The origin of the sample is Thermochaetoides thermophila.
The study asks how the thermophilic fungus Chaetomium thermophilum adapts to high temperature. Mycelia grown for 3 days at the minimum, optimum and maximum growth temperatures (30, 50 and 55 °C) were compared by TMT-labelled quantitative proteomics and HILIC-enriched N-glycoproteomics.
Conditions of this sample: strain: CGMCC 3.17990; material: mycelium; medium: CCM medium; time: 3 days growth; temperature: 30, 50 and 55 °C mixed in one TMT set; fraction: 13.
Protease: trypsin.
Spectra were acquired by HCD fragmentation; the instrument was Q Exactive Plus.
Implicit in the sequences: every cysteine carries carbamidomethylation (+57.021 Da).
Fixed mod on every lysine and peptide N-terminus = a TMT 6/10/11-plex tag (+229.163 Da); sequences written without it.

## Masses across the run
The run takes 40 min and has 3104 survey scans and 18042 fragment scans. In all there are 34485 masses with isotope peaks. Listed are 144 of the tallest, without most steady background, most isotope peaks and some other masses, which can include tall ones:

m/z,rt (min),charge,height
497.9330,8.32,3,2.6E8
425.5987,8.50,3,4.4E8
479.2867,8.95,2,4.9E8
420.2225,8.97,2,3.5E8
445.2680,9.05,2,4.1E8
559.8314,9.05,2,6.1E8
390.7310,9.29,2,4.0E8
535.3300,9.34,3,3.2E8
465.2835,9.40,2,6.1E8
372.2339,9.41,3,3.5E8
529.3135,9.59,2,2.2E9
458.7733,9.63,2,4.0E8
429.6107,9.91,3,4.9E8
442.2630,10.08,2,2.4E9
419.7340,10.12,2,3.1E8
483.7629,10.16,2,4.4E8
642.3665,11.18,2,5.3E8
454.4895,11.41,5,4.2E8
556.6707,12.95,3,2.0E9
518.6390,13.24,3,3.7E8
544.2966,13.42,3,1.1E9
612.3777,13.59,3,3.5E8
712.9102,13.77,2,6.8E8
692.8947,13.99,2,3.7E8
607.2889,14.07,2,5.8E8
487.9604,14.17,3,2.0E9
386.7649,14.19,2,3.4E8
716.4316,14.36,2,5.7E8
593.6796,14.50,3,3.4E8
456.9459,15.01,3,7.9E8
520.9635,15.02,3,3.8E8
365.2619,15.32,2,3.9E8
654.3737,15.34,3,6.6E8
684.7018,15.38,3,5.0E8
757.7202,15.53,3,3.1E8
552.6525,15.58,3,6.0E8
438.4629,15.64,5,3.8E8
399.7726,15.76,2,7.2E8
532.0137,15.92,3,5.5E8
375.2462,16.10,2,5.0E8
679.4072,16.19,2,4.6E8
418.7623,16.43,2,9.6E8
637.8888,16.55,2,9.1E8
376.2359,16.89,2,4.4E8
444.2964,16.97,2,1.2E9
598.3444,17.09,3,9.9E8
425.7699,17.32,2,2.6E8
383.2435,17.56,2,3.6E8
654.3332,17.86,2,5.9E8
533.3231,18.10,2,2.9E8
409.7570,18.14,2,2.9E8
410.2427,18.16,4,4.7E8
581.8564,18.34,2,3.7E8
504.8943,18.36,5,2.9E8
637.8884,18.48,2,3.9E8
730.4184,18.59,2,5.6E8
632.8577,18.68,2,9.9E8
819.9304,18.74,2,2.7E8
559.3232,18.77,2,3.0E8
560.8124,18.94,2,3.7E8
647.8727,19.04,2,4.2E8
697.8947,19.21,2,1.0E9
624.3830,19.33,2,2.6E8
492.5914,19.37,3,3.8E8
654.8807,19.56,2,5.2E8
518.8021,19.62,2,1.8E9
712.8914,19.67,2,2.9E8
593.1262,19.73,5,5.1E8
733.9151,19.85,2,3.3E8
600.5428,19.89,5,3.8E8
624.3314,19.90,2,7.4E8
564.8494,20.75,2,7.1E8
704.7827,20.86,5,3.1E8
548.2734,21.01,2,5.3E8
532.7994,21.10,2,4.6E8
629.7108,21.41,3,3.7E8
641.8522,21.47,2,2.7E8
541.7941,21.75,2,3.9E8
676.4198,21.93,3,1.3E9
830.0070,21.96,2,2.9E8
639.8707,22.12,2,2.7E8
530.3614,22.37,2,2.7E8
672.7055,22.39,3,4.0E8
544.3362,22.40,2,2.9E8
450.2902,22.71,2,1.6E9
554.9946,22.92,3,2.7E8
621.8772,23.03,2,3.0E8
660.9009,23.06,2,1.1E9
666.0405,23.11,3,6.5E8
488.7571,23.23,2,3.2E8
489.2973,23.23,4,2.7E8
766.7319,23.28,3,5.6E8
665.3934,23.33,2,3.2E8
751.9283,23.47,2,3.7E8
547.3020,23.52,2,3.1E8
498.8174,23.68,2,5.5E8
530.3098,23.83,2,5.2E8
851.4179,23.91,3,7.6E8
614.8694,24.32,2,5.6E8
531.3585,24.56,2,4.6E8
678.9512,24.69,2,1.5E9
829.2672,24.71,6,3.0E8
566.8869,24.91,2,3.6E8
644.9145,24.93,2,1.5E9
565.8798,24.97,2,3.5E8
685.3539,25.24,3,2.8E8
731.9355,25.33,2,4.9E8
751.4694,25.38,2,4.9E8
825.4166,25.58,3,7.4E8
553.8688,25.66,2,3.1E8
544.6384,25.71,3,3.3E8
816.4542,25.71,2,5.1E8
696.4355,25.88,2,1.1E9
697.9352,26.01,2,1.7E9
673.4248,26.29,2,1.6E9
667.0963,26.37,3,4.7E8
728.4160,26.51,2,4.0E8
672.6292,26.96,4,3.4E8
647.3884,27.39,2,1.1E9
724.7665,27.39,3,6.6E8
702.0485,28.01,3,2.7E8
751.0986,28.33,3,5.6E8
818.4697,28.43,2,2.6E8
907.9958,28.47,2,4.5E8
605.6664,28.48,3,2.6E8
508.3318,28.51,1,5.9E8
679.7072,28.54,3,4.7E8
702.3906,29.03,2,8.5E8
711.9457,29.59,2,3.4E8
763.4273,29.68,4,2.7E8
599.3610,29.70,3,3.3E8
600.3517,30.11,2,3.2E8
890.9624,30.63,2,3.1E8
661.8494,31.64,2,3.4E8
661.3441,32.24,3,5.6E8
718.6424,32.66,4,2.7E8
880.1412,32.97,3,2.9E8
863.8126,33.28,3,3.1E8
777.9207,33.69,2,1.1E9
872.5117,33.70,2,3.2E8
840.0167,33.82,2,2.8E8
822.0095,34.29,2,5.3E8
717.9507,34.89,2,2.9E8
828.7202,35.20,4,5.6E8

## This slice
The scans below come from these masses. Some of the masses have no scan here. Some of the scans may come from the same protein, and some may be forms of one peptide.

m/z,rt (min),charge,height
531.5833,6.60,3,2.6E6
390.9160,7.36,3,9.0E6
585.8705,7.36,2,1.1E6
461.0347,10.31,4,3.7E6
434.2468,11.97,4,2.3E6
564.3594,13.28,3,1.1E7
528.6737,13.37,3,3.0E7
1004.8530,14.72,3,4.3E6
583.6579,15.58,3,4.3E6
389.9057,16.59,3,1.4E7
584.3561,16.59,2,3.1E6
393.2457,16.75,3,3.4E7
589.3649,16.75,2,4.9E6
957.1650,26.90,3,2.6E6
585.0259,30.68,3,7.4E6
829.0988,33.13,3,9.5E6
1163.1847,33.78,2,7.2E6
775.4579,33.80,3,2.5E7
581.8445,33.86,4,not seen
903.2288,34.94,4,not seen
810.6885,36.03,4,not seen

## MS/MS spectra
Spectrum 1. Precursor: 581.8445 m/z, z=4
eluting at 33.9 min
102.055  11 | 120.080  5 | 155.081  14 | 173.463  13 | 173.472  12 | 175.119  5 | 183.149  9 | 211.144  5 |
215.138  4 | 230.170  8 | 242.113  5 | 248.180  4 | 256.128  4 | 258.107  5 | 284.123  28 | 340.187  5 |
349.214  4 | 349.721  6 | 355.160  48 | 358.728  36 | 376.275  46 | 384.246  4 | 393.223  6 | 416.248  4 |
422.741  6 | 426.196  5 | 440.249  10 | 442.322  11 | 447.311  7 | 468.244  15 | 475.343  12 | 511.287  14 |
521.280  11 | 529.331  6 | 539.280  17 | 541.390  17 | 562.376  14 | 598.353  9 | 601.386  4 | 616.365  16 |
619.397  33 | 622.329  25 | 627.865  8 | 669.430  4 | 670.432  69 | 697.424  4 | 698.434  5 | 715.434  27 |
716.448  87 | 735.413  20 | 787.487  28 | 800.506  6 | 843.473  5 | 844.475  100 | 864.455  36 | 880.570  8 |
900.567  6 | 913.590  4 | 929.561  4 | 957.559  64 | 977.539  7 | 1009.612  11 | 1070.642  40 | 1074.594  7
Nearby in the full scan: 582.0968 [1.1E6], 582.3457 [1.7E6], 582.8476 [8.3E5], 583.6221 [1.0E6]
Fragment ions: 376.28 -> y1, 475.34 -> y2, 562.38 -> y3, 619.40 -> y4, 716.45 -> y5, 358.73 -> y5^2+, 787.49 -> y6, 900.57 -> y7, 627.87 -> y11^2+, 416.25 -> b1, 529.33 -> b2, 616.37 -> b3, 715.43 -> b4, 844.48 -> b5, 957.56 -> b6, 1070.64 -> b7, 601.39 -> y4-H2O, 698.43 -> y5-H2O, 349.72 -> y5-H2O^2+, 598.35 -> b3-H2O, 697.42 -> b4-H2O, 929.56 -> a6, 155.08 -> internal PG, 183.15 -> internal LP-CO, 211.14 -> internal LP, 242.11 -> internal PGS, 258.11 -> internal GEA, 284.12 -> internal PGE, 355.16 -> internal PGEA, 468.24 -> internal PGEAI, 539.28 -> internal PGEAIA, 102.06 -> Imm-E, 230.17 -> whole tag
Best candidate: WLSVEILPGEAIAPGSVK
Conf.: 99%
Source protein: Mitochondrial protein import protein mas5-like protein (CTHT_0067190, G0SGQ5, Chaetomium thermophilum)
Probable co-eluting peptide: IVVEPLELTQAFR, 3+, precursor 582.01. Ions: 175.12 -> y1, 393.22 -> y3, 442.32 -> b2, 521.28 -> y4, 541.39 -> b3, 622.33 -> y5, 670.43 -> b4, 735.41 -> y6, 864.46 -> y7, 880.57 -> b6, 977.54 -> y8, 1009.61 -> b7, 1074.59 -> y9

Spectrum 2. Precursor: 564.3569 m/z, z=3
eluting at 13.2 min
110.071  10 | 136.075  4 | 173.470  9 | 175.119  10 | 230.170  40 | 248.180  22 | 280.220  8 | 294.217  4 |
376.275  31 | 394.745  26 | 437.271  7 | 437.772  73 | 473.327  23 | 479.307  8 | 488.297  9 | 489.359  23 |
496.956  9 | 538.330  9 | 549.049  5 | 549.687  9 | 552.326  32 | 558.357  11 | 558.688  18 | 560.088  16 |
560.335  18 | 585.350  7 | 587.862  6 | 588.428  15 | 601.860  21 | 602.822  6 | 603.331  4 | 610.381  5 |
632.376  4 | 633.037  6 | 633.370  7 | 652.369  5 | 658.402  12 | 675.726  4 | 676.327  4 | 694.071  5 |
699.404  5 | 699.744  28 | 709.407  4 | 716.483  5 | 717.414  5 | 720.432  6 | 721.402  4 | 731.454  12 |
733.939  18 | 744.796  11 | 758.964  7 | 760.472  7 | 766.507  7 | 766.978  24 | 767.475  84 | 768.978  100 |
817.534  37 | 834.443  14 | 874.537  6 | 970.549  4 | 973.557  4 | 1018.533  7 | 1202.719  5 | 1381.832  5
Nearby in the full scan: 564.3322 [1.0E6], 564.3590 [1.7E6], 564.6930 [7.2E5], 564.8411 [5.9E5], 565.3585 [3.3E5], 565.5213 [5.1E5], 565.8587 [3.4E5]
Fragment ions: 376.28 -> y1, 489.36 -> y2, 588.43 -> y3, 716.48 -> y4, 817.53 -> y5, 874.54 -> b4, 437.77 -> b4^2+, 488.30 -> b5^2+, 552.33 -> b6^2+, 1202.72 -> b7, 601.86 -> b7^2+, 658.40 -> b8^2+, 558.36 -> precursor-H2O^3+, 558.69 -> precursor-NH3^3+, 230.17 -> whole tag
Best candidate: AKTDTQVLK
Conf.: 95%
Source protein: Uncharacterized protein (CTHT_0009570, G0S0C9, Chaetomium thermophilum)

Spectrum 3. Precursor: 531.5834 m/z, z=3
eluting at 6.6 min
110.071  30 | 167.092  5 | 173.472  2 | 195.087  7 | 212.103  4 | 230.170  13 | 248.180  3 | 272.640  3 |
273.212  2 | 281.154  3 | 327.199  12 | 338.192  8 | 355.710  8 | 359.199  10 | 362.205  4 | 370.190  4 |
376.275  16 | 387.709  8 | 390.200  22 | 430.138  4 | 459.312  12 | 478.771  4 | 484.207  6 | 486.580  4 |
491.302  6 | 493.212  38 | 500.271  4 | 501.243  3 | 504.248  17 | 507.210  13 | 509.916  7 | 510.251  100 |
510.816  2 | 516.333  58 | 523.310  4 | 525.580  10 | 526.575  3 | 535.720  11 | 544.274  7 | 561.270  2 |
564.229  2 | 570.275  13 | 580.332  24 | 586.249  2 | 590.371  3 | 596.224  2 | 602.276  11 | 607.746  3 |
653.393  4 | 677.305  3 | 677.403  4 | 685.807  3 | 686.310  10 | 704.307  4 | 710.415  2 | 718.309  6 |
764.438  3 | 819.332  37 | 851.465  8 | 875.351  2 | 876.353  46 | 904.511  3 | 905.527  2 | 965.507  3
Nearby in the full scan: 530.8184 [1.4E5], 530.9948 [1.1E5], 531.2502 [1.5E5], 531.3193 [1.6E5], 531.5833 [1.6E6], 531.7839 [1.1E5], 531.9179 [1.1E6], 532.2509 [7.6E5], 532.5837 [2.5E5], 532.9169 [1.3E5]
Fragment ions: 376.28 -> y1, 523.31 -> y2, 580.33 -> y3, 359.20 -> y4^2+, 387.71 -> y5^2+, 602.28 -> y9^2+, 390.20 -> b1, 544.27 -> b3, 704.31 -> b4, 819.33 -> b5, 876.35 -> b6, 507.21 -> b7^2+, 535.72 -> b8^2+, 459.31 -> y2-CH4SO, 516.33 -> y3-CH4SO, 653.39 -> y4-CH4SO, 327.20 -> y4-CH4SO^2+, 710.42 -> y5-CH4SO, 355.71 -> y5-CH4SO^2+, 570.28 -> y9-CH4SO^2+, 362.21 -> a1, 510.25 -> precursor-CH4SO^3+, 525.58 -> precursor-H2O^3+, 430.14 -> internal PGCD, 110.07 -> Imm-H, 230.17 -> whole tag
Best candidate: CPGCDGHGM[Oxidation]K
Conf.: 99%
Source protein: Mitochondrial protein import protein mas5-like protein (CTHT_0067190, G0SGQ5, Chaetomium thermophilum)

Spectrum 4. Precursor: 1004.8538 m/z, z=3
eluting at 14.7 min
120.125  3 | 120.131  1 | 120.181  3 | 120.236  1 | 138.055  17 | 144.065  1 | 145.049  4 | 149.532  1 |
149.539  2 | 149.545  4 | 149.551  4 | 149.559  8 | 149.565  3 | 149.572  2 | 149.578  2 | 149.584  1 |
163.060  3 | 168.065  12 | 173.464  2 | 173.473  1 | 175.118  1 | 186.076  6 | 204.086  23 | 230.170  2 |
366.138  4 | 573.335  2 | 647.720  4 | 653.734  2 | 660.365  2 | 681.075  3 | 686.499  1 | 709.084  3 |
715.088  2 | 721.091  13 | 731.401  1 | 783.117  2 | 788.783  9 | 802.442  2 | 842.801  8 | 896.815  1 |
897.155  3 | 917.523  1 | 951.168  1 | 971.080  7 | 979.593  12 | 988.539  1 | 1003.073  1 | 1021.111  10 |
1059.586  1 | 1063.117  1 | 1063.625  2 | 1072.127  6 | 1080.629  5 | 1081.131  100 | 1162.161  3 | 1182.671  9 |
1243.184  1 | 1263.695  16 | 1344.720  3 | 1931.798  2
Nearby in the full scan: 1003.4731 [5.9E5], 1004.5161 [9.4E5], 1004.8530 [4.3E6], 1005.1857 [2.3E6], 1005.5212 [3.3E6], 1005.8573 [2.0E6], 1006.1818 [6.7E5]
Fragment ions: 175.12 -> y1, 573.34 -> y5, 660.37 -> y6, 731.40 -> y7, 802.44 -> y8, 988.54 -> y10, 1059.59 -> y11, 686.50 -> b2, 138.06 -> oxonium HexNAc fragment, 144.07 -> oxonium HexNAc fragment, 168.07 -> oxonium HexNAc-2H2O, 186.08 -> oxonium HexNAc-H2O, 204.09 -> oxonium HexNAc, 366.14 -> oxonium HexHexNAc, 721.09 -> Y1^3+, 788.78 -> Y2^3+, 842.80 -> Y3^3+, 896.82 -> Y4^3+, 979.59 -> Y0^2+, 1081.13 -> Y1^2+, 1182.67 -> Y2^2+, 1263.70 -> Y3^2+, 1344.72 -> Y4^2+, 230.17 -> whole tag, 897.16 -> Y4^3+ isotope
Best candidate: VKVN[Glycan:HexNAc2Hex4]ASVAASPTSLR
Conf.: 90%
Source protein: Endonuclease/exonuclease/phosphatase domain-containing protein (CTHT_0064350, G0SEN2, Chaetomium thermophilum)

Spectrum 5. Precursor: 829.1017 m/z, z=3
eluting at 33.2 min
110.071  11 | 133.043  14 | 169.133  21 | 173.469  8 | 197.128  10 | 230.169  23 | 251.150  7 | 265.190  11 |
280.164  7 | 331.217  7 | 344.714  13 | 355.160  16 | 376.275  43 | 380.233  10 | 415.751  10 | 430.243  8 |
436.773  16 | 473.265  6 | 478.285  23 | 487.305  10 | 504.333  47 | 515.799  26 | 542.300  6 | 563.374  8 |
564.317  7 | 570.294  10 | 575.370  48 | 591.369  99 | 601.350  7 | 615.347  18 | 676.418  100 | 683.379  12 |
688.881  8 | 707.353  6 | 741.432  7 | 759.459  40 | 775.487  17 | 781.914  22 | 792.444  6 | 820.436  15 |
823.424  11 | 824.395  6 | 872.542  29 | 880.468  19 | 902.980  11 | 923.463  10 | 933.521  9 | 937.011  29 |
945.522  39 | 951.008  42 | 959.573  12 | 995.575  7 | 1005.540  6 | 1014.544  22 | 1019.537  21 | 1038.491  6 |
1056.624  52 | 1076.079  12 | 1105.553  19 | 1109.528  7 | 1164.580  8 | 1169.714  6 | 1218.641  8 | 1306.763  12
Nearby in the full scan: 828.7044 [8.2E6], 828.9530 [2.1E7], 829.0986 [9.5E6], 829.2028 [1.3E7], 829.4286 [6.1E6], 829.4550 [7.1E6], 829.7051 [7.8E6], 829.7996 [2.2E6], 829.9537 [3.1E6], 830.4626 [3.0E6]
Fragment ions: 824.40 -> y6, 923.46 -> y7, 1038.49 -> y8, 1109.53 -> y9, 515.80 -> b5^2+, 615.35 -> b7^2+, 688.88 -> b8^2+, 781.91 -> b10^2+, 823.42 -> precursor-NH3^3+, 230.17 -> whole tag
Best candidate: QKAEDAQFADVFEEMLR
Conf.: 75%
Source protein: J domain-containing protein (CTHT_0059270, G0SD81, Chaetomium thermophilum), if the peptide is right

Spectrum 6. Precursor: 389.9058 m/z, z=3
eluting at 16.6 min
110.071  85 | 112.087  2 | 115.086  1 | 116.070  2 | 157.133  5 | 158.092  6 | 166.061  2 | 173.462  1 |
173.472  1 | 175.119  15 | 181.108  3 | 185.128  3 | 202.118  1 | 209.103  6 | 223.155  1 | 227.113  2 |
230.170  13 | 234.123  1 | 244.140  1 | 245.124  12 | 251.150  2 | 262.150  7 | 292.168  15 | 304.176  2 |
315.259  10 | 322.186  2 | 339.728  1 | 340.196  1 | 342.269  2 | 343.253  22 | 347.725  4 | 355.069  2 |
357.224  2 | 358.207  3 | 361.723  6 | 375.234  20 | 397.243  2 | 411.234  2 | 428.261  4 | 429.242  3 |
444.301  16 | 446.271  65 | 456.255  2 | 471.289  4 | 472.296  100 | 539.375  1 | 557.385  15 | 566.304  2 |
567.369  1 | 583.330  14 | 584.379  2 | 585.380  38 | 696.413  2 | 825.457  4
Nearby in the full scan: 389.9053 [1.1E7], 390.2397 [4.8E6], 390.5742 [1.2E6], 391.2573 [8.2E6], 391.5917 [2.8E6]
Fragment ions: 175.12 -> y1, 262.15 -> y2, 375.23 -> y3, 446.27 -> y4, 583.33 -> y5, 292.17 -> y5^2+, 696.41 -> y6, 825.46 -> y7, 343.25 -> b1, 472.30 -> b2, 585.38 -> b3, 361.72 -> b4^2+, 397.24 -> b5^2+, 158.09 -> y1-NH3, 244.14 -> y2-H2O, 245.12 -> y2-NH3, 357.22 -> y3-H2O, 358.21 -> y3-NH3, 428.26 -> y4-H2O, 429.24 -> y4-NH3, 566.30 -> y5-NH3, 340.20 -> y6-NH3^2+, 567.37 -> b3-H2O, 315.26 -> a1, 444.30 -> a2, 557.39 -> a3, 157.13 -> internal AL-CO, 181.11 -> internal HA-CO, 185.13 -> internal AL, 209.10 -> internal HA, 223.16 -> internal IH-CO, 251.15 -> internal IH, 322.19 -> internal IHA, 110.07 -> Imm-H, 112.09 -> Imm-R-NH3, 230.17 -> whole tag
Best candidate: IEIHALSR
Conf.: 99%
Source protein: Putative heat shock protein (CTHT_0022720, G0S4G4, Chaetomium thermophilum)

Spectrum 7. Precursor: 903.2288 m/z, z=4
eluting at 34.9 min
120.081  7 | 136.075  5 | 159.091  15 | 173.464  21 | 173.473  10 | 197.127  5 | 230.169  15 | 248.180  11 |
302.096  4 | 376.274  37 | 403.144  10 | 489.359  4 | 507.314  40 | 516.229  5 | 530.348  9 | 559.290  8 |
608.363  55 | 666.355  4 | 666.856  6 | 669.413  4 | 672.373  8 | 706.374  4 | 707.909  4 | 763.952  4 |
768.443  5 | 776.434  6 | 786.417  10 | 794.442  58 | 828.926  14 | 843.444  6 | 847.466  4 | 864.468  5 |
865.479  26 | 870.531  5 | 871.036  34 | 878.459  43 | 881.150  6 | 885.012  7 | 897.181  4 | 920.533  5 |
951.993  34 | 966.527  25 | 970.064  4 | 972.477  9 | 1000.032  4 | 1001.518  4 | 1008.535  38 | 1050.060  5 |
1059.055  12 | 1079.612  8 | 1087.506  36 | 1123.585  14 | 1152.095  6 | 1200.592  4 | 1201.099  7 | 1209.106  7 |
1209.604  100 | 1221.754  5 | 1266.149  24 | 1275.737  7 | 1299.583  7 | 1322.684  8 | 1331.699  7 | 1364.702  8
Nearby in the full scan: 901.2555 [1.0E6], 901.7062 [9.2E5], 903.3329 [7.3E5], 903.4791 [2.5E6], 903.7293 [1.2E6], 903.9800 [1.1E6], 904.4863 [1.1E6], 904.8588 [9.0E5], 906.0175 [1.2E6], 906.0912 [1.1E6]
Fragment ions: 376.27 -> y1, 507.31 -> y2, 608.36 -> y3, 794.44 -> y4, 865.48 -> y5, 966.53 -> y6, 1079.61 -> y7, 559.29 -> b3, 672.37 -> b4, 786.42 -> b5, 843.44 -> b6, 972.48 -> b7, 1087.51 -> b8, 1299.58 -> b10, 828.93 -> b11^2+, 878.46 -> b12^2+, 951.99 -> b13^2+, 1008.54 -> b14^2+, 1059.06 -> b15^2+, 1123.59 -> b16^2+, 1152.10 -> b17^2+, 1209.60 -> b18^2+, 1266.15 -> b19^2+, 1322.68 -> b20^2+, 776.43 -> y4-H2O, 847.47 -> y5-H2O, 1000.03 -> b14-NH3^2+, 1050.06 -> b15-H2O^2+, 1200.59 -> b18-H2O^2+, 1201.10 -> b18-NH3^2+, 1364.70 -> b21-NH3^2+, 302.10 -> internal GED, 403.14 -> internal TEGD, 669.41 -> internal PDKV, 120.08 -> Imm-F, 159.09 -> Imm-W, 230.17 -> whole tag
Best candidate: EAEINGEDPDKVFLTEGDILTAWTMK
Conf.: 99%
Source protein: Uncharacterized protein (CTHT_0003820, G0RZQ7, Chaetomium thermophilum)

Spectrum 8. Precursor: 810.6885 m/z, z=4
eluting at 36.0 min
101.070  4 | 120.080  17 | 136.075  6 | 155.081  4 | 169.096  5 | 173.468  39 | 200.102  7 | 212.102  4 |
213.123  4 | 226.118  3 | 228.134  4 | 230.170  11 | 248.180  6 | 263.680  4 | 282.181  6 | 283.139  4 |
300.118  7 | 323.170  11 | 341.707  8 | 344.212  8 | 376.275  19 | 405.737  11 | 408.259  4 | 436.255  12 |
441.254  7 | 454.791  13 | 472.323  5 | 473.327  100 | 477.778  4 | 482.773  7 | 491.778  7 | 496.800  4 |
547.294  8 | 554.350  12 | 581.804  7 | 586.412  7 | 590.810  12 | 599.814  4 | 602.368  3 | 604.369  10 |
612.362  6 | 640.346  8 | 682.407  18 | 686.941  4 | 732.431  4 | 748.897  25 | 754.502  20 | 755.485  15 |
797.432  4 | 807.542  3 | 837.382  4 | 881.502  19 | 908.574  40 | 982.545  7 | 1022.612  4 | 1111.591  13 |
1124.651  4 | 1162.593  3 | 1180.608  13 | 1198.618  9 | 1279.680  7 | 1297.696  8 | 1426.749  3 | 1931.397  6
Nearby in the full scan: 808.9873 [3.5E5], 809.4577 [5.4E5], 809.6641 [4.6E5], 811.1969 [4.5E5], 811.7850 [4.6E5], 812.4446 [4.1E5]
Fragment ions: 376.28 -> y1, 604.37 -> y3, 732.43 -> y4, 755.49 -> b5, 1124.65 -> b9, 101.07 -> Imm-Q, 120.08 -> Imm-F, 230.17 -> whole tag
Best candidate: ILALDPSANVIAAGDFN[Deamidated]EFAFVQPMK isolated at M+2
Conf.: 40%
Runners-up: ILALDPSANVIAAGDFNEFAFVQPMK isolated at M+3 (15%)
Source protein: Endonuclease/exonuclease/phosphatase domain-containing protein (CTHT_0064350, G0SEN2, Chaetomium thermophilum), if the peptide is right

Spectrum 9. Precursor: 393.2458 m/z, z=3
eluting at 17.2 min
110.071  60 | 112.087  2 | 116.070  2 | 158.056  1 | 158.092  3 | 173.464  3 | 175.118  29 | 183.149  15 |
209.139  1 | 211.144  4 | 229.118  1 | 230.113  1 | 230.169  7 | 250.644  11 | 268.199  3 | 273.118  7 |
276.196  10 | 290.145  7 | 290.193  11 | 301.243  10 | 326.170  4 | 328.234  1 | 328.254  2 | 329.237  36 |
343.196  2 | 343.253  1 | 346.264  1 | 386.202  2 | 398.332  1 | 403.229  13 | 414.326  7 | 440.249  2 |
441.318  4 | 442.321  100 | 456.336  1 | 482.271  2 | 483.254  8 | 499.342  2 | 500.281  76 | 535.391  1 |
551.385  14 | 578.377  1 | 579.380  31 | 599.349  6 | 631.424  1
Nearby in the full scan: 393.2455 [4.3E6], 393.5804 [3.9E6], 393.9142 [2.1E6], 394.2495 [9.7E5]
Fragment ions: 175.12 -> y1, 290.15 -> y2, 403.23 -> y3, 500.28 -> y4, 250.64 -> y4^2+, 599.35 -> y5, 329.24 -> b1, 442.32 -> b2, 579.38 -> b3, 290.19 -> b3^2+, 158.09 -> y1-NH3, 273.12 -> y2-NH3, 386.20 -> y3-NH3, 482.27 -> y4-H2O, 483.25 -> y4-NH3, 301.24 -> a1, 414.33 -> a2, 551.39 -> a3, 183.15 -> internal PI-CO, 211.14 -> internal PI, 229.12 -> internal ID, 326.17 -> internal PID, 110.07 -> Imm-H, 112.09 -> Imm-R-NH3, 230.17 -> whole tag
Best candidate: VLHVPIDR
Conf.: 99%
Source protein: Mitochondrial protein import protein mas5-like protein (CTHT_0067190, G0SGQ5, Chaetomium thermophilum)

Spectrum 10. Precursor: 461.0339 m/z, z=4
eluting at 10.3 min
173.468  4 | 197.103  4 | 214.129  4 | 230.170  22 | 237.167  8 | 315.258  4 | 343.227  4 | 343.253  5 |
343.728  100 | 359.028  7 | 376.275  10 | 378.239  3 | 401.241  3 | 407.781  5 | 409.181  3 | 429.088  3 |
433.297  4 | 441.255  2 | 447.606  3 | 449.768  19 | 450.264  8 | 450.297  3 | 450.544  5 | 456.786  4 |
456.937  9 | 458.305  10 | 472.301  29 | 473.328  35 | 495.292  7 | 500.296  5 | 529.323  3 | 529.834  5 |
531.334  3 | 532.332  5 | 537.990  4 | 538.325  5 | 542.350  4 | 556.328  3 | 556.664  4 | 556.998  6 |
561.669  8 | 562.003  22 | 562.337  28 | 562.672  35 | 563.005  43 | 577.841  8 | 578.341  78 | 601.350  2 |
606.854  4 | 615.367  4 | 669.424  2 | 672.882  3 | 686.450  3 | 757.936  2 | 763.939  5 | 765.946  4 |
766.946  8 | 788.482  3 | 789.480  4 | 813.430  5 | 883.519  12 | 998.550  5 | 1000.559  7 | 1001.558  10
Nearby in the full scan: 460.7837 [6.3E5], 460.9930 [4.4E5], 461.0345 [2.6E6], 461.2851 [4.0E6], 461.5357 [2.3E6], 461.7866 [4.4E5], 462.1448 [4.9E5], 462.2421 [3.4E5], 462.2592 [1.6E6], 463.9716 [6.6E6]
Fragment ions: 376.28 -> y1, 473.33 -> y2, 237.17 -> y2^2+, 686.45 -> y4, 343.73 -> y4^2+, 401.24 -> y5^2+, 449.77 -> y6^2+, 500.30 -> y10^3+, 343.25 -> b1, 407.78 -> b4^2+, 472.30 -> b5^2+, 578.34 -> b7^2+, 606.85 -> b8^2+, 456.94 -> b9^3+, 669.42 -> y4-NH3, 441.26 -> y6-NH3^2+, 315.26 -> a1, 214.13 -> internal GR, 601.35 -> internal GGKE, 230.17 -> whole tag
Best candidate: IGGKEPN[Deamidated]GRPK
Conf.: 99%
Source protein: Putative phenylalanine protein (CTHT_0020200, G0S396, Chaetomium thermophilum)

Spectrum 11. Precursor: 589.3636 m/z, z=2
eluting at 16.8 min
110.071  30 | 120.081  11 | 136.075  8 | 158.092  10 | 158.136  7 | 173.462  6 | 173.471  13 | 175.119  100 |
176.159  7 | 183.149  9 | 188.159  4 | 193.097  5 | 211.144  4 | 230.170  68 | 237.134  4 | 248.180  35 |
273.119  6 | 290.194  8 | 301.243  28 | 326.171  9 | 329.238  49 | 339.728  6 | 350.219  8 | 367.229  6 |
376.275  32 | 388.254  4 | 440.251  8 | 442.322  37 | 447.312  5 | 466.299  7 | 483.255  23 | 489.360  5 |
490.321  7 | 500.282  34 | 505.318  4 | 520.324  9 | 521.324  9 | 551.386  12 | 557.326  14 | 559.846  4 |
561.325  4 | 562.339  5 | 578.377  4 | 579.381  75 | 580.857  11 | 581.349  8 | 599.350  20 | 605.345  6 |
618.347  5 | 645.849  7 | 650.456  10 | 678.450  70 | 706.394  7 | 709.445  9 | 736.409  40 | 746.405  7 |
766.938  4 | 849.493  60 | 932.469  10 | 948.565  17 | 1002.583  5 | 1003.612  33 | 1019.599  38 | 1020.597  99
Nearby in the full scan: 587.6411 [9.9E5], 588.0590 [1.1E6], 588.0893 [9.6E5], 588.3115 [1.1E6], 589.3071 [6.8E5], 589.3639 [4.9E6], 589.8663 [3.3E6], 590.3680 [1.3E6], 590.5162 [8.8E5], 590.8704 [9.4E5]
Same neutral mass as scan 9, at another charge and at about the same time. The peaks in common include scan 9's b1, b2, b3, y1, y4 and y5.
Fragment ions: 175.12 -> y1, 500.28 -> y4, 599.35 -> y5, 736.41 -> y6, 849.49 -> y7, 329.24 -> b1, 442.32 -> b2, 579.38 -> b3, 678.45 -> b4, 339.73 -> b4^2+, 388.25 -> b5^2+, 1003.61 -> b7, 158.09 -> y1-NH3, 273.12 -> y2-NH3, 483.26 -> y4-NH3, 301.24 -> a1, 551.39 -> a3, 650.46 -> a4, 580.86 -> precursor-NH3^2+, 183.15 -> internal PI-CO, 211.14 -> internal PI, 237.13 -> internal HV, 326.17 -> internal PID, 350.22 -> internal LHV, 110.07 -> Imm-H, 230.17 -> whole tag
Best candidate: VLHVPIDR
Conf.: 99%
Source protein: Mitochondrial protein import protein mas5-like protein (CTHT_0067190, G0SGQ5, Chaetomium thermophilum)

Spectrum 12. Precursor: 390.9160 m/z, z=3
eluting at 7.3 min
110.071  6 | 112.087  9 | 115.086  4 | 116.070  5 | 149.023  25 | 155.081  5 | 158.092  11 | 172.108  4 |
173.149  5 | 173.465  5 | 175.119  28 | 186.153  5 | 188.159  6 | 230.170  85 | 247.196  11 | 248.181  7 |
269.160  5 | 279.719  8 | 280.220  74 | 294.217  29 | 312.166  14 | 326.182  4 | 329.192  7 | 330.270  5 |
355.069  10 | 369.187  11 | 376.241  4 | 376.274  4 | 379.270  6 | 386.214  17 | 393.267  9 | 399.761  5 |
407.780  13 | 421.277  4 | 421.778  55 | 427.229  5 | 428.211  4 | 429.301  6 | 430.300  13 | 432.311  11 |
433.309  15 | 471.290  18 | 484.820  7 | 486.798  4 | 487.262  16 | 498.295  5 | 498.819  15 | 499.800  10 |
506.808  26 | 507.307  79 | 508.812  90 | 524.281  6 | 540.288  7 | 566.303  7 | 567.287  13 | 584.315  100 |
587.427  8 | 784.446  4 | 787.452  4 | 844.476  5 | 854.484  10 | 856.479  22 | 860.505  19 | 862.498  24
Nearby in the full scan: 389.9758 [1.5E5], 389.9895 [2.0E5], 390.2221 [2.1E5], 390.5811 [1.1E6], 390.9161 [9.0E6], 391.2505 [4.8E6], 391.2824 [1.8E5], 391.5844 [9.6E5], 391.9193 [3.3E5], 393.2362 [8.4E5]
Fragment ions: 175.12 -> y1, 329.19 -> y3, 386.21 -> y4, 487.26 -> y5, 584.32 -> y6, 587.43 -> b1, 294.22 -> b1^2+, 393.27 -> b3^2+, 421.78 -> b4^2+, 498.82 -> b6^2+, 158.09 -> y1-NH3, 312.17 -> y3-NH3, 369.19 -> y4-NH3, 566.30 -> y6-H2O, 567.29 -> y6-NH3, 112.09 -> Imm-R-NH3, 230.17 -> whole tag
Best candidate: KPTGPGR
Conf.: 99%
Source protein: Uncharacterized protein (CTHT_0009570, G0S0C9, Chaetomium thermophilum)

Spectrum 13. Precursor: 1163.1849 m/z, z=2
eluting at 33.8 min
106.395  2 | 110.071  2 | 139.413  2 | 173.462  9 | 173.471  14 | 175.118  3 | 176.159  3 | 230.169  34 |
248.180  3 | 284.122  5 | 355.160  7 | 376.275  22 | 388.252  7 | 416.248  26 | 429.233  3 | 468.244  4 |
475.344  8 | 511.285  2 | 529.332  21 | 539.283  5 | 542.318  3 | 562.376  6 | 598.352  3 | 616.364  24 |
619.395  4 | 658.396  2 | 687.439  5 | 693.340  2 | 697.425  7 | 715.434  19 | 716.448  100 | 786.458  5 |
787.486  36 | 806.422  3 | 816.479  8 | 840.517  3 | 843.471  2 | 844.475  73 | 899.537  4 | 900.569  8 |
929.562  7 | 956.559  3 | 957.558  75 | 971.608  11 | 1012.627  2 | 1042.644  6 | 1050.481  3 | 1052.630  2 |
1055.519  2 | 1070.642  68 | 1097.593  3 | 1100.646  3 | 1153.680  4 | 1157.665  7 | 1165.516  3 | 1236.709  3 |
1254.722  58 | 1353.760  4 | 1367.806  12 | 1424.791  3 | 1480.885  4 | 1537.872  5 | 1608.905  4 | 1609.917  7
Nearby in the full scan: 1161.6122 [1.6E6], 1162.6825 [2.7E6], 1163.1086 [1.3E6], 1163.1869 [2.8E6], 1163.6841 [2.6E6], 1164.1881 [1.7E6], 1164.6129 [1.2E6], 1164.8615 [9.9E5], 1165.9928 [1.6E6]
Fragment ions: 376.28 -> y1, 475.34 -> y2, 562.38 -> y3, 619.40 -> y4, 716.45 -> y5, 787.49 -> y6, 900.57 -> y7, 971.61 -> y8, 1100.65 -> y9, 1157.67 -> y10, 1254.72 -> y11, 1367.81 -> y12, 1480.89 -> y13, 416.25 -> b1, 529.33 -> b2, 616.36 -> b3, 715.43 -> b4, 844.48 -> b5, 957.56 -> b6, 1070.64 -> b7, 1353.76 -> b10, 1424.79 -> b11, 1537.87 -> b12, 1608.91 -> b13, 542.32 -> y9-NH3^2+, 1236.71 -> y11-H2O, 598.35 -> b3-H2O, 697.43 -> b4-H2O, 1052.63 -> b7-H2O, 388.25 -> a1, 687.44 -> a4, 816.48 -> a5, 929.56 -> a6, 1042.64 -> a7, 1153.68 -> precursor-H2O^2+, 284.12 -> internal PGE, 355.16 -> internal PGEA, 429.23 -> internal LSVE, 468.24 -> internal PGEAI, 539.28 -> internal PGEAIA, 230.17 -> whole tag, 1609.92 -> b13 isotope
Best candidate: WLSVEILPGEAIAPGSVK isolated at M+1
Conf.: 99%
Source protein: Mitochondrial protein import protein mas5-like protein (CTHT_0067190, G0SGQ5, Chaetomium thermophilum)

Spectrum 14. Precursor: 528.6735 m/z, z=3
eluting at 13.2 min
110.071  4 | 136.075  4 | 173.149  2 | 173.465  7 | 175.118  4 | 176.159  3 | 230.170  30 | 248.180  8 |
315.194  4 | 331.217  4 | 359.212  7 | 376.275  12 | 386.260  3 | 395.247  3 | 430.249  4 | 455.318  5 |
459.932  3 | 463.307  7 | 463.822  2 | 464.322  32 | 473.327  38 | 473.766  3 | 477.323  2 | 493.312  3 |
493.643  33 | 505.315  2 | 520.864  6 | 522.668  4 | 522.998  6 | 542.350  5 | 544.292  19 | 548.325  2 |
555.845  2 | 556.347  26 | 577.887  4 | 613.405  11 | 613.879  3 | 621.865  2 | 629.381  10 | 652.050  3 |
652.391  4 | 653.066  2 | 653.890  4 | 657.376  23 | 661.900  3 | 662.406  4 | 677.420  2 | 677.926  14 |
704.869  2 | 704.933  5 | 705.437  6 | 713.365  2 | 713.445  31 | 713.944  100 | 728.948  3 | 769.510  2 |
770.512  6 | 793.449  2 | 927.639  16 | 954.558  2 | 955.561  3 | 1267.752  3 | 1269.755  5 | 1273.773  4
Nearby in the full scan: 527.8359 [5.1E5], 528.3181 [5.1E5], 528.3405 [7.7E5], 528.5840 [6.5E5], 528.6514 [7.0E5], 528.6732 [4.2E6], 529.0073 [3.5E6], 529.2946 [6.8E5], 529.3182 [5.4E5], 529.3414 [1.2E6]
Fragment ions: 376.28 -> y1, 473.33 -> y2, 927.64 -> y4, 464.32 -> y4^2+, 520.86 -> y5^2+, 577.89 -> y6^2+, 613.41 -> y7^2+, 359.21 -> b1, 430.25 -> b2, 544.29 -> b3, 657.38 -> b4, 556.35 -> b6^2+, 455.32 -> y2-H2O, 331.22 -> a1, 629.38 -> a4, 522.67 -> precursor-H2O^3+, 523.00 -> precursor-NH3^3+, 230.17 -> whole tag
Best candidate: EANIPKPK
Conf.: 99%
Source protein: Putative heat shock protein (CTHT_0022720, G0S4G4, Chaetomium thermophilum)

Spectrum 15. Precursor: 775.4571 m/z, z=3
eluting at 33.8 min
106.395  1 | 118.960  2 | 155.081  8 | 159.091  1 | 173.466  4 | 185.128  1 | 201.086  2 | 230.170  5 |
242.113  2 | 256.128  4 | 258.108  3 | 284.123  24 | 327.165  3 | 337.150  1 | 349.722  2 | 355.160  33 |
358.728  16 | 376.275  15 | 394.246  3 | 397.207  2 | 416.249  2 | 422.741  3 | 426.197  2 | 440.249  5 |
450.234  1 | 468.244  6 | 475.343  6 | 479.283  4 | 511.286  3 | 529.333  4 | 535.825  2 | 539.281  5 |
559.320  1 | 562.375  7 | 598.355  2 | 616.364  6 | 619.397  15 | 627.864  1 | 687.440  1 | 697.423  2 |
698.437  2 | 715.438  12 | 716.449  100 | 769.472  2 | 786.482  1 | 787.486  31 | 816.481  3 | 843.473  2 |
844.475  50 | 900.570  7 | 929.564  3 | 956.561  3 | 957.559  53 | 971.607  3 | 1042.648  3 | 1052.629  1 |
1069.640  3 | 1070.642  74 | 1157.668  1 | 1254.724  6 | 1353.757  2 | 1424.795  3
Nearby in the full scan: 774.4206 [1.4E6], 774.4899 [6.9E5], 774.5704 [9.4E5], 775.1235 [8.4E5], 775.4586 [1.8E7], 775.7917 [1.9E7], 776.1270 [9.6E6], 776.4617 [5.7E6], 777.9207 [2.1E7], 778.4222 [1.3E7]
The same neutral mass as scan 1, in a different charge state and at about the same time. Shared peaks include that scan's y2, y3, y4, y5, y5^2+, y6, y7 and y11^2+.
Fragment ions: 376.28 -> y1, 475.34 -> y2, 562.38 -> y3, 619.40 -> y4, 716.45 -> y5, 358.73 -> y5^2+, 787.49 -> y6, 394.25 -> y6^2+, 900.57 -> y7, 971.61 -> y8, 1157.67 -> y10, 1254.72 -> y11, 627.86 -> y11^2+, 416.25 -> b1, 529.33 -> b2, 616.36 -> b3, 715.44 -> b4, 844.48 -> b5, 957.56 -> b6, 1070.64 -> b7, 1353.76 -> b10, 1424.80 -> b11, 698.44 -> y5-H2O, 349.72 -> y5-H2O^2+, 769.47 -> y6-H2O, 598.36 -> b3-H2O, 697.42 -> b4-H2O, 1052.63 -> b7-H2O, 687.44 -> a4, 816.48 -> a5, 929.56 -> a6, 1042.65 -> a7, 155.08 -> internal PG, 185.13 -> internal AI, 201.09 -> internal EA, 242.11 -> internal PGS, 258.11 -> internal GEA, 284.12 -> internal PGE, 355.16 -> internal PGEA, 397.21 -> internal LPGE, 468.24 -> internal PGEAI, 539.28 -> internal PGEAIA, 159.09 -> Imm-W, 230.17 -> whole tag
Best candidate: WLSVEILPGEAIAPGSVK
Conf.: 99%
Source protein: Mitochondrial protein import protein mas5-like protein (CTHT_0067190, G0SGQ5, Chaetomium thermophilum)

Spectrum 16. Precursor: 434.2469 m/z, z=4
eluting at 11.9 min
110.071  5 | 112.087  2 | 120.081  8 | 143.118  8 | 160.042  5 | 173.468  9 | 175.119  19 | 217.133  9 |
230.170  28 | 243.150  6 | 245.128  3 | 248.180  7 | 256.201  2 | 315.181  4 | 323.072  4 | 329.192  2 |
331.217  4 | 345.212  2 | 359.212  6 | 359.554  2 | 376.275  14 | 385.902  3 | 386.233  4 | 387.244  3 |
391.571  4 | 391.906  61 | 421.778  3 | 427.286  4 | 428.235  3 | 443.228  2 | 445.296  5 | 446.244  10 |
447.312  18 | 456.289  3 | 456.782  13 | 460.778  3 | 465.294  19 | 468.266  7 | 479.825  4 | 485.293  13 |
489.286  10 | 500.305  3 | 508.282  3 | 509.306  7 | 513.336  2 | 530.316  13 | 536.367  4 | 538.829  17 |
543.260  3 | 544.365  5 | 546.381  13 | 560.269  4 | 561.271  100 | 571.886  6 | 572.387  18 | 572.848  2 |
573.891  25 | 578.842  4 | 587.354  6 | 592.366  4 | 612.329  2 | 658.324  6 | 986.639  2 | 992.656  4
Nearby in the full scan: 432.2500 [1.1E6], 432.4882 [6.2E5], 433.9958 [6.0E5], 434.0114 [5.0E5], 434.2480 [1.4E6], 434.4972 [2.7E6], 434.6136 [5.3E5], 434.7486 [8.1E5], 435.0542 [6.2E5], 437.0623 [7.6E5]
Fragment ions: 175.12 -> y1, 331.22 -> y2, 485.29 -> y4, 243.15 -> y4^2+, 421.78 -> y5^2+, 465.29 -> y6^2+, 538.83 -> y7^2+, 359.55 -> y7^3+, 587.35 -> y8^2+, 391.91 -> y8^3+, 359.21 -> b1, 446.24 -> b2, 561.27 -> b3, 658.32 -> b4, 468.27 -> y4-NH3, 456.29 -> y6-H2O^2+, 456.78 -> y6-NH3^2+, 530.32 -> y7-NH3^2+, 578.84 -> y8-NH3^2+, 428.24 -> b2-H2O, 543.26 -> b3-H2O, 217.13 -> internal PF-CO, 245.13 -> internal PF, 427.29 -> internal SK-H2O, 445.30 -> internal SK, 592.37 -> internal FSK, 112.09 -> Imm-R-NH3, 120.08 -> Imm-F, 230.17 -> whole tag
Best candidate: ESDPFSKPGRR
Conf.: 99%
Source protein: Uncharacterized protein (CTHT_0009570, G0S0C9, Chaetomium thermophilum)

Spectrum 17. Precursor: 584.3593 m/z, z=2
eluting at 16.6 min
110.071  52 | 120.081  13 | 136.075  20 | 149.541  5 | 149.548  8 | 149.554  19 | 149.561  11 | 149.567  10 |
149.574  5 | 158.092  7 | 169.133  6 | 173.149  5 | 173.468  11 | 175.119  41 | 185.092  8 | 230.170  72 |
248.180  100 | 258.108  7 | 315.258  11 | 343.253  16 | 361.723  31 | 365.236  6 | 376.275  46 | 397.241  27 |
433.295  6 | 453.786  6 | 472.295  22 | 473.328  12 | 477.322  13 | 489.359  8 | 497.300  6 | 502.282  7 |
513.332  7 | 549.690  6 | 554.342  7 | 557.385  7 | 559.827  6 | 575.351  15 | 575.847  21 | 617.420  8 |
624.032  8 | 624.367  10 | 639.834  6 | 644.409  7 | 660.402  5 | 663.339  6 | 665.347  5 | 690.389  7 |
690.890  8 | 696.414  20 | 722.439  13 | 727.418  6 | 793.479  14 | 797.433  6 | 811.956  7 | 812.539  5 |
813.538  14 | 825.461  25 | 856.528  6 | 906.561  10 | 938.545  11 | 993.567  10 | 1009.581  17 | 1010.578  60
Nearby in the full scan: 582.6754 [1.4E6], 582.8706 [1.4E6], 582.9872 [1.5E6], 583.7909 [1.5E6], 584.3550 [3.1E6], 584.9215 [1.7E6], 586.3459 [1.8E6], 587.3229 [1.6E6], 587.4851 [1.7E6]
The same neutral mass as scan 6, at another charge and at about the same time. Shared peaks include scan 6's b1, b2, b4^2+, b5^2+, y1, y6 and y7.
Fragment ions: 175.12 -> y1, 696.41 -> y6, 825.46 -> y7, 343.25 -> b1, 472.30 -> b2, 722.44 -> b4, 361.72 -> b4^2+, 793.48 -> b5, 397.24 -> b5^2+, 906.56 -> b6, 453.79 -> b6^2+, 497.30 -> b7^2+, 158.09 -> y1-NH3, 315.26 -> a1, 557.39 -> a3, 575.35 -> precursor-H2O^2+, 575.85 -> precursor-NH3^2+, 110.07 -> Imm-H, 230.17 -> whole tag
Best candidate: IEIHALSR
Conf.: 90%
Source protein: Putative heat shock protein (CTHT_0022720, G0S4G4, Chaetomium thermophilum)

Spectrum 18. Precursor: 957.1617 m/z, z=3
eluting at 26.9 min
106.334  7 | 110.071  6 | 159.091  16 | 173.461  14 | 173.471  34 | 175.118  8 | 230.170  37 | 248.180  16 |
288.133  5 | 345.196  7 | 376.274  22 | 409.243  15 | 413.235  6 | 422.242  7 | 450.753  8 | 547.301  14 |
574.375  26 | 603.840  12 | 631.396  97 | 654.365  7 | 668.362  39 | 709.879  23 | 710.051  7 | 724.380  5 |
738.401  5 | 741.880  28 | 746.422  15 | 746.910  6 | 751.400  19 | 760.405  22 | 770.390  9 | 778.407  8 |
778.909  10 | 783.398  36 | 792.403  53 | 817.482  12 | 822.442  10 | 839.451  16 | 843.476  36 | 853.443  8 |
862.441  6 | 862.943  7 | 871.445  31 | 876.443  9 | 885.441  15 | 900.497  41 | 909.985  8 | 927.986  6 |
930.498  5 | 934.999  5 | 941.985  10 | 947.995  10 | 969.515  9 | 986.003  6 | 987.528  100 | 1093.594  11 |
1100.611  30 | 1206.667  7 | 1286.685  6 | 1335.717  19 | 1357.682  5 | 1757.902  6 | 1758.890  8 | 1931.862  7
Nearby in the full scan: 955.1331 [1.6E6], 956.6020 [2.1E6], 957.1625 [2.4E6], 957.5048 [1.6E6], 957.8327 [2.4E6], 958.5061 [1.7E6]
Fragment ions: 376.27 -> y1, 574.38 -> y3, 631.40 -> y4, 746.42 -> y5, 843.48 -> y6, 422.24 -> y6^2+, 900.50 -> y7, 450.75 -> y7^2+, 987.53 -> y8, 1100.61 -> y9, 1286.69 -> y10, 345.20 -> b1, 817.48 -> b3, 409.24 -> b3^2+, 1093.59 -> b5, 547.30 -> b5^2+, 1206.67 -> b6, 603.84 -> b6^2+, 1335.72 -> b7, 668.36 -> b7^2+, 741.88 -> b8^2+, 792.40 -> b9^2+, 885.44 -> b10^2+, 941.99 -> b11^2+, 413.24 -> y6-H2O^2+, 969.52 -> y8-H2O, 1758.89 -> y14-H2O, 783.40 -> b9-H2O^2+, 876.44 -> b10-H2O^2+, 288.13 -> internal TW, 159.09 -> Imm-W, 230.17 -> whole tag
Best candidate: DKDFELEM[Oxidation]TWISGPDGPTK
Conf.: 99%
Source protein: Proteasome subunit alpha type (CTHT_0059300, G0SD84, Chaetomium thermophilum)

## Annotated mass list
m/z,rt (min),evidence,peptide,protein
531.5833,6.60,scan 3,CPGCDGHGM[Oxidation]K,Mitochondrial protein import protein mas5-like protein (G0SGQ5)
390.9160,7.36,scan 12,KPTGPGR,Uncharacterized protein (G0S0C9)
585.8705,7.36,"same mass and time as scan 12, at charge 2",KPTGPGR,Uncharacterized protein (G0S0C9)
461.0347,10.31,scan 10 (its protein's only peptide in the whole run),IGGKEPN[Deamidated]GRPK,Putative phenylalanine protein (G0S396) (rests on one peptide)
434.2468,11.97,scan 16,ESDPFSKPGRR,Uncharacterized protein (G0S0C9)
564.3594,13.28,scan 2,AKTDTQVLK,Uncharacterized protein (G0S0C9)
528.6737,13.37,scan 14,EANIPKPK,Putative heat shock protein (G0S4G4)
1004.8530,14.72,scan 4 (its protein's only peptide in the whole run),VKVN[Glycan:HexNAc2Hex4]ASVAASPTSLR,Endonuclease/exonuclease/phosphatase domain-containing protein (G0SEN2) (rests on one peptide)
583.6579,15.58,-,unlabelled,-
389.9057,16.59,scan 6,IEIHALSR,Putative heat shock protein (G0S4G4)
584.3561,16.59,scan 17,IEIHALSR,Putative heat shock protein (G0S4G4)
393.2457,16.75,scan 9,VLHVPIDR,Mitochondrial protein import protein mas5-like protein (G0SGQ5)
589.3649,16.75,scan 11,VLHVPIDR,Mitochondrial protein import protein mas5-like protein (G0SGQ5)
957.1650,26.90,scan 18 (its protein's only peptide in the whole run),DKDFELEM[Oxidation]TWISGPDGPTK,Proteasome subunit alpha type (G0SD84) (rests on one peptide)
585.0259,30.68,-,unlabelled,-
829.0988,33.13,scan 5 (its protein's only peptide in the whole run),QKAEDAQFADVFEEMLR (uncertain),"J domain-containing protein (G0SD81), if the peptide is right (rests on one peptide)"
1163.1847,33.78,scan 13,WLSVEILPGEAIAPGSVK isolated at M+1,Mitochondrial protein import protein mas5-like protein (G0SGQ5)
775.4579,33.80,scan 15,WLSVEILPGEAIAPGSVK,Mitochondrial protein import protein mas5-like protein (G0SGQ5)
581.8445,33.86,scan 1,WLSVEILPGEAIAPGSVK,Mitochondrial protein import protein mas5-like protein (G0SGQ5)
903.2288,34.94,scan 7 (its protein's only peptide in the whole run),EAEINGEDPDKVFLTEGDILTAWTMK,Uncharacterized protein (G0RZQ7) (rests on one peptide)
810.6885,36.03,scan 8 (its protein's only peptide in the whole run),ILALDPSANVIAAGDFN[Deamidated]EFAFVQPMK isolated at M+2 (only a guess),"Endonuclease/exonuclease/phosphatase domain-containing protein (G0SEN2), if the peptide is right (rests on one peptide)"

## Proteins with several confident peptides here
- Scans 1, 3, 9, 11, 13 and 15: 3 peptides of Mitochondrial protein import protein mas5-like protein (CTHT_0067190, G0SGQ5, Chaetomium thermophilum). These scans cover residues 167-176, 223-230 and 300-317 of its 415 residues.
- Scans 2, 12 and 16: 3 peptides of Uncharacterized protein (CTHT_0009570, G0S0C9, Chaetomium thermophilum). These scans cover residues 8-18, 45-51 and 98-106 of its 128 residues.
- Scans 6, 14 and 17: 2 peptides of Putative heat shock protein (CTHT_0022720, G0S4G4, Chaetomium thermophilum). These scans cover residues 142-149 and 442-449 of its 926 residues.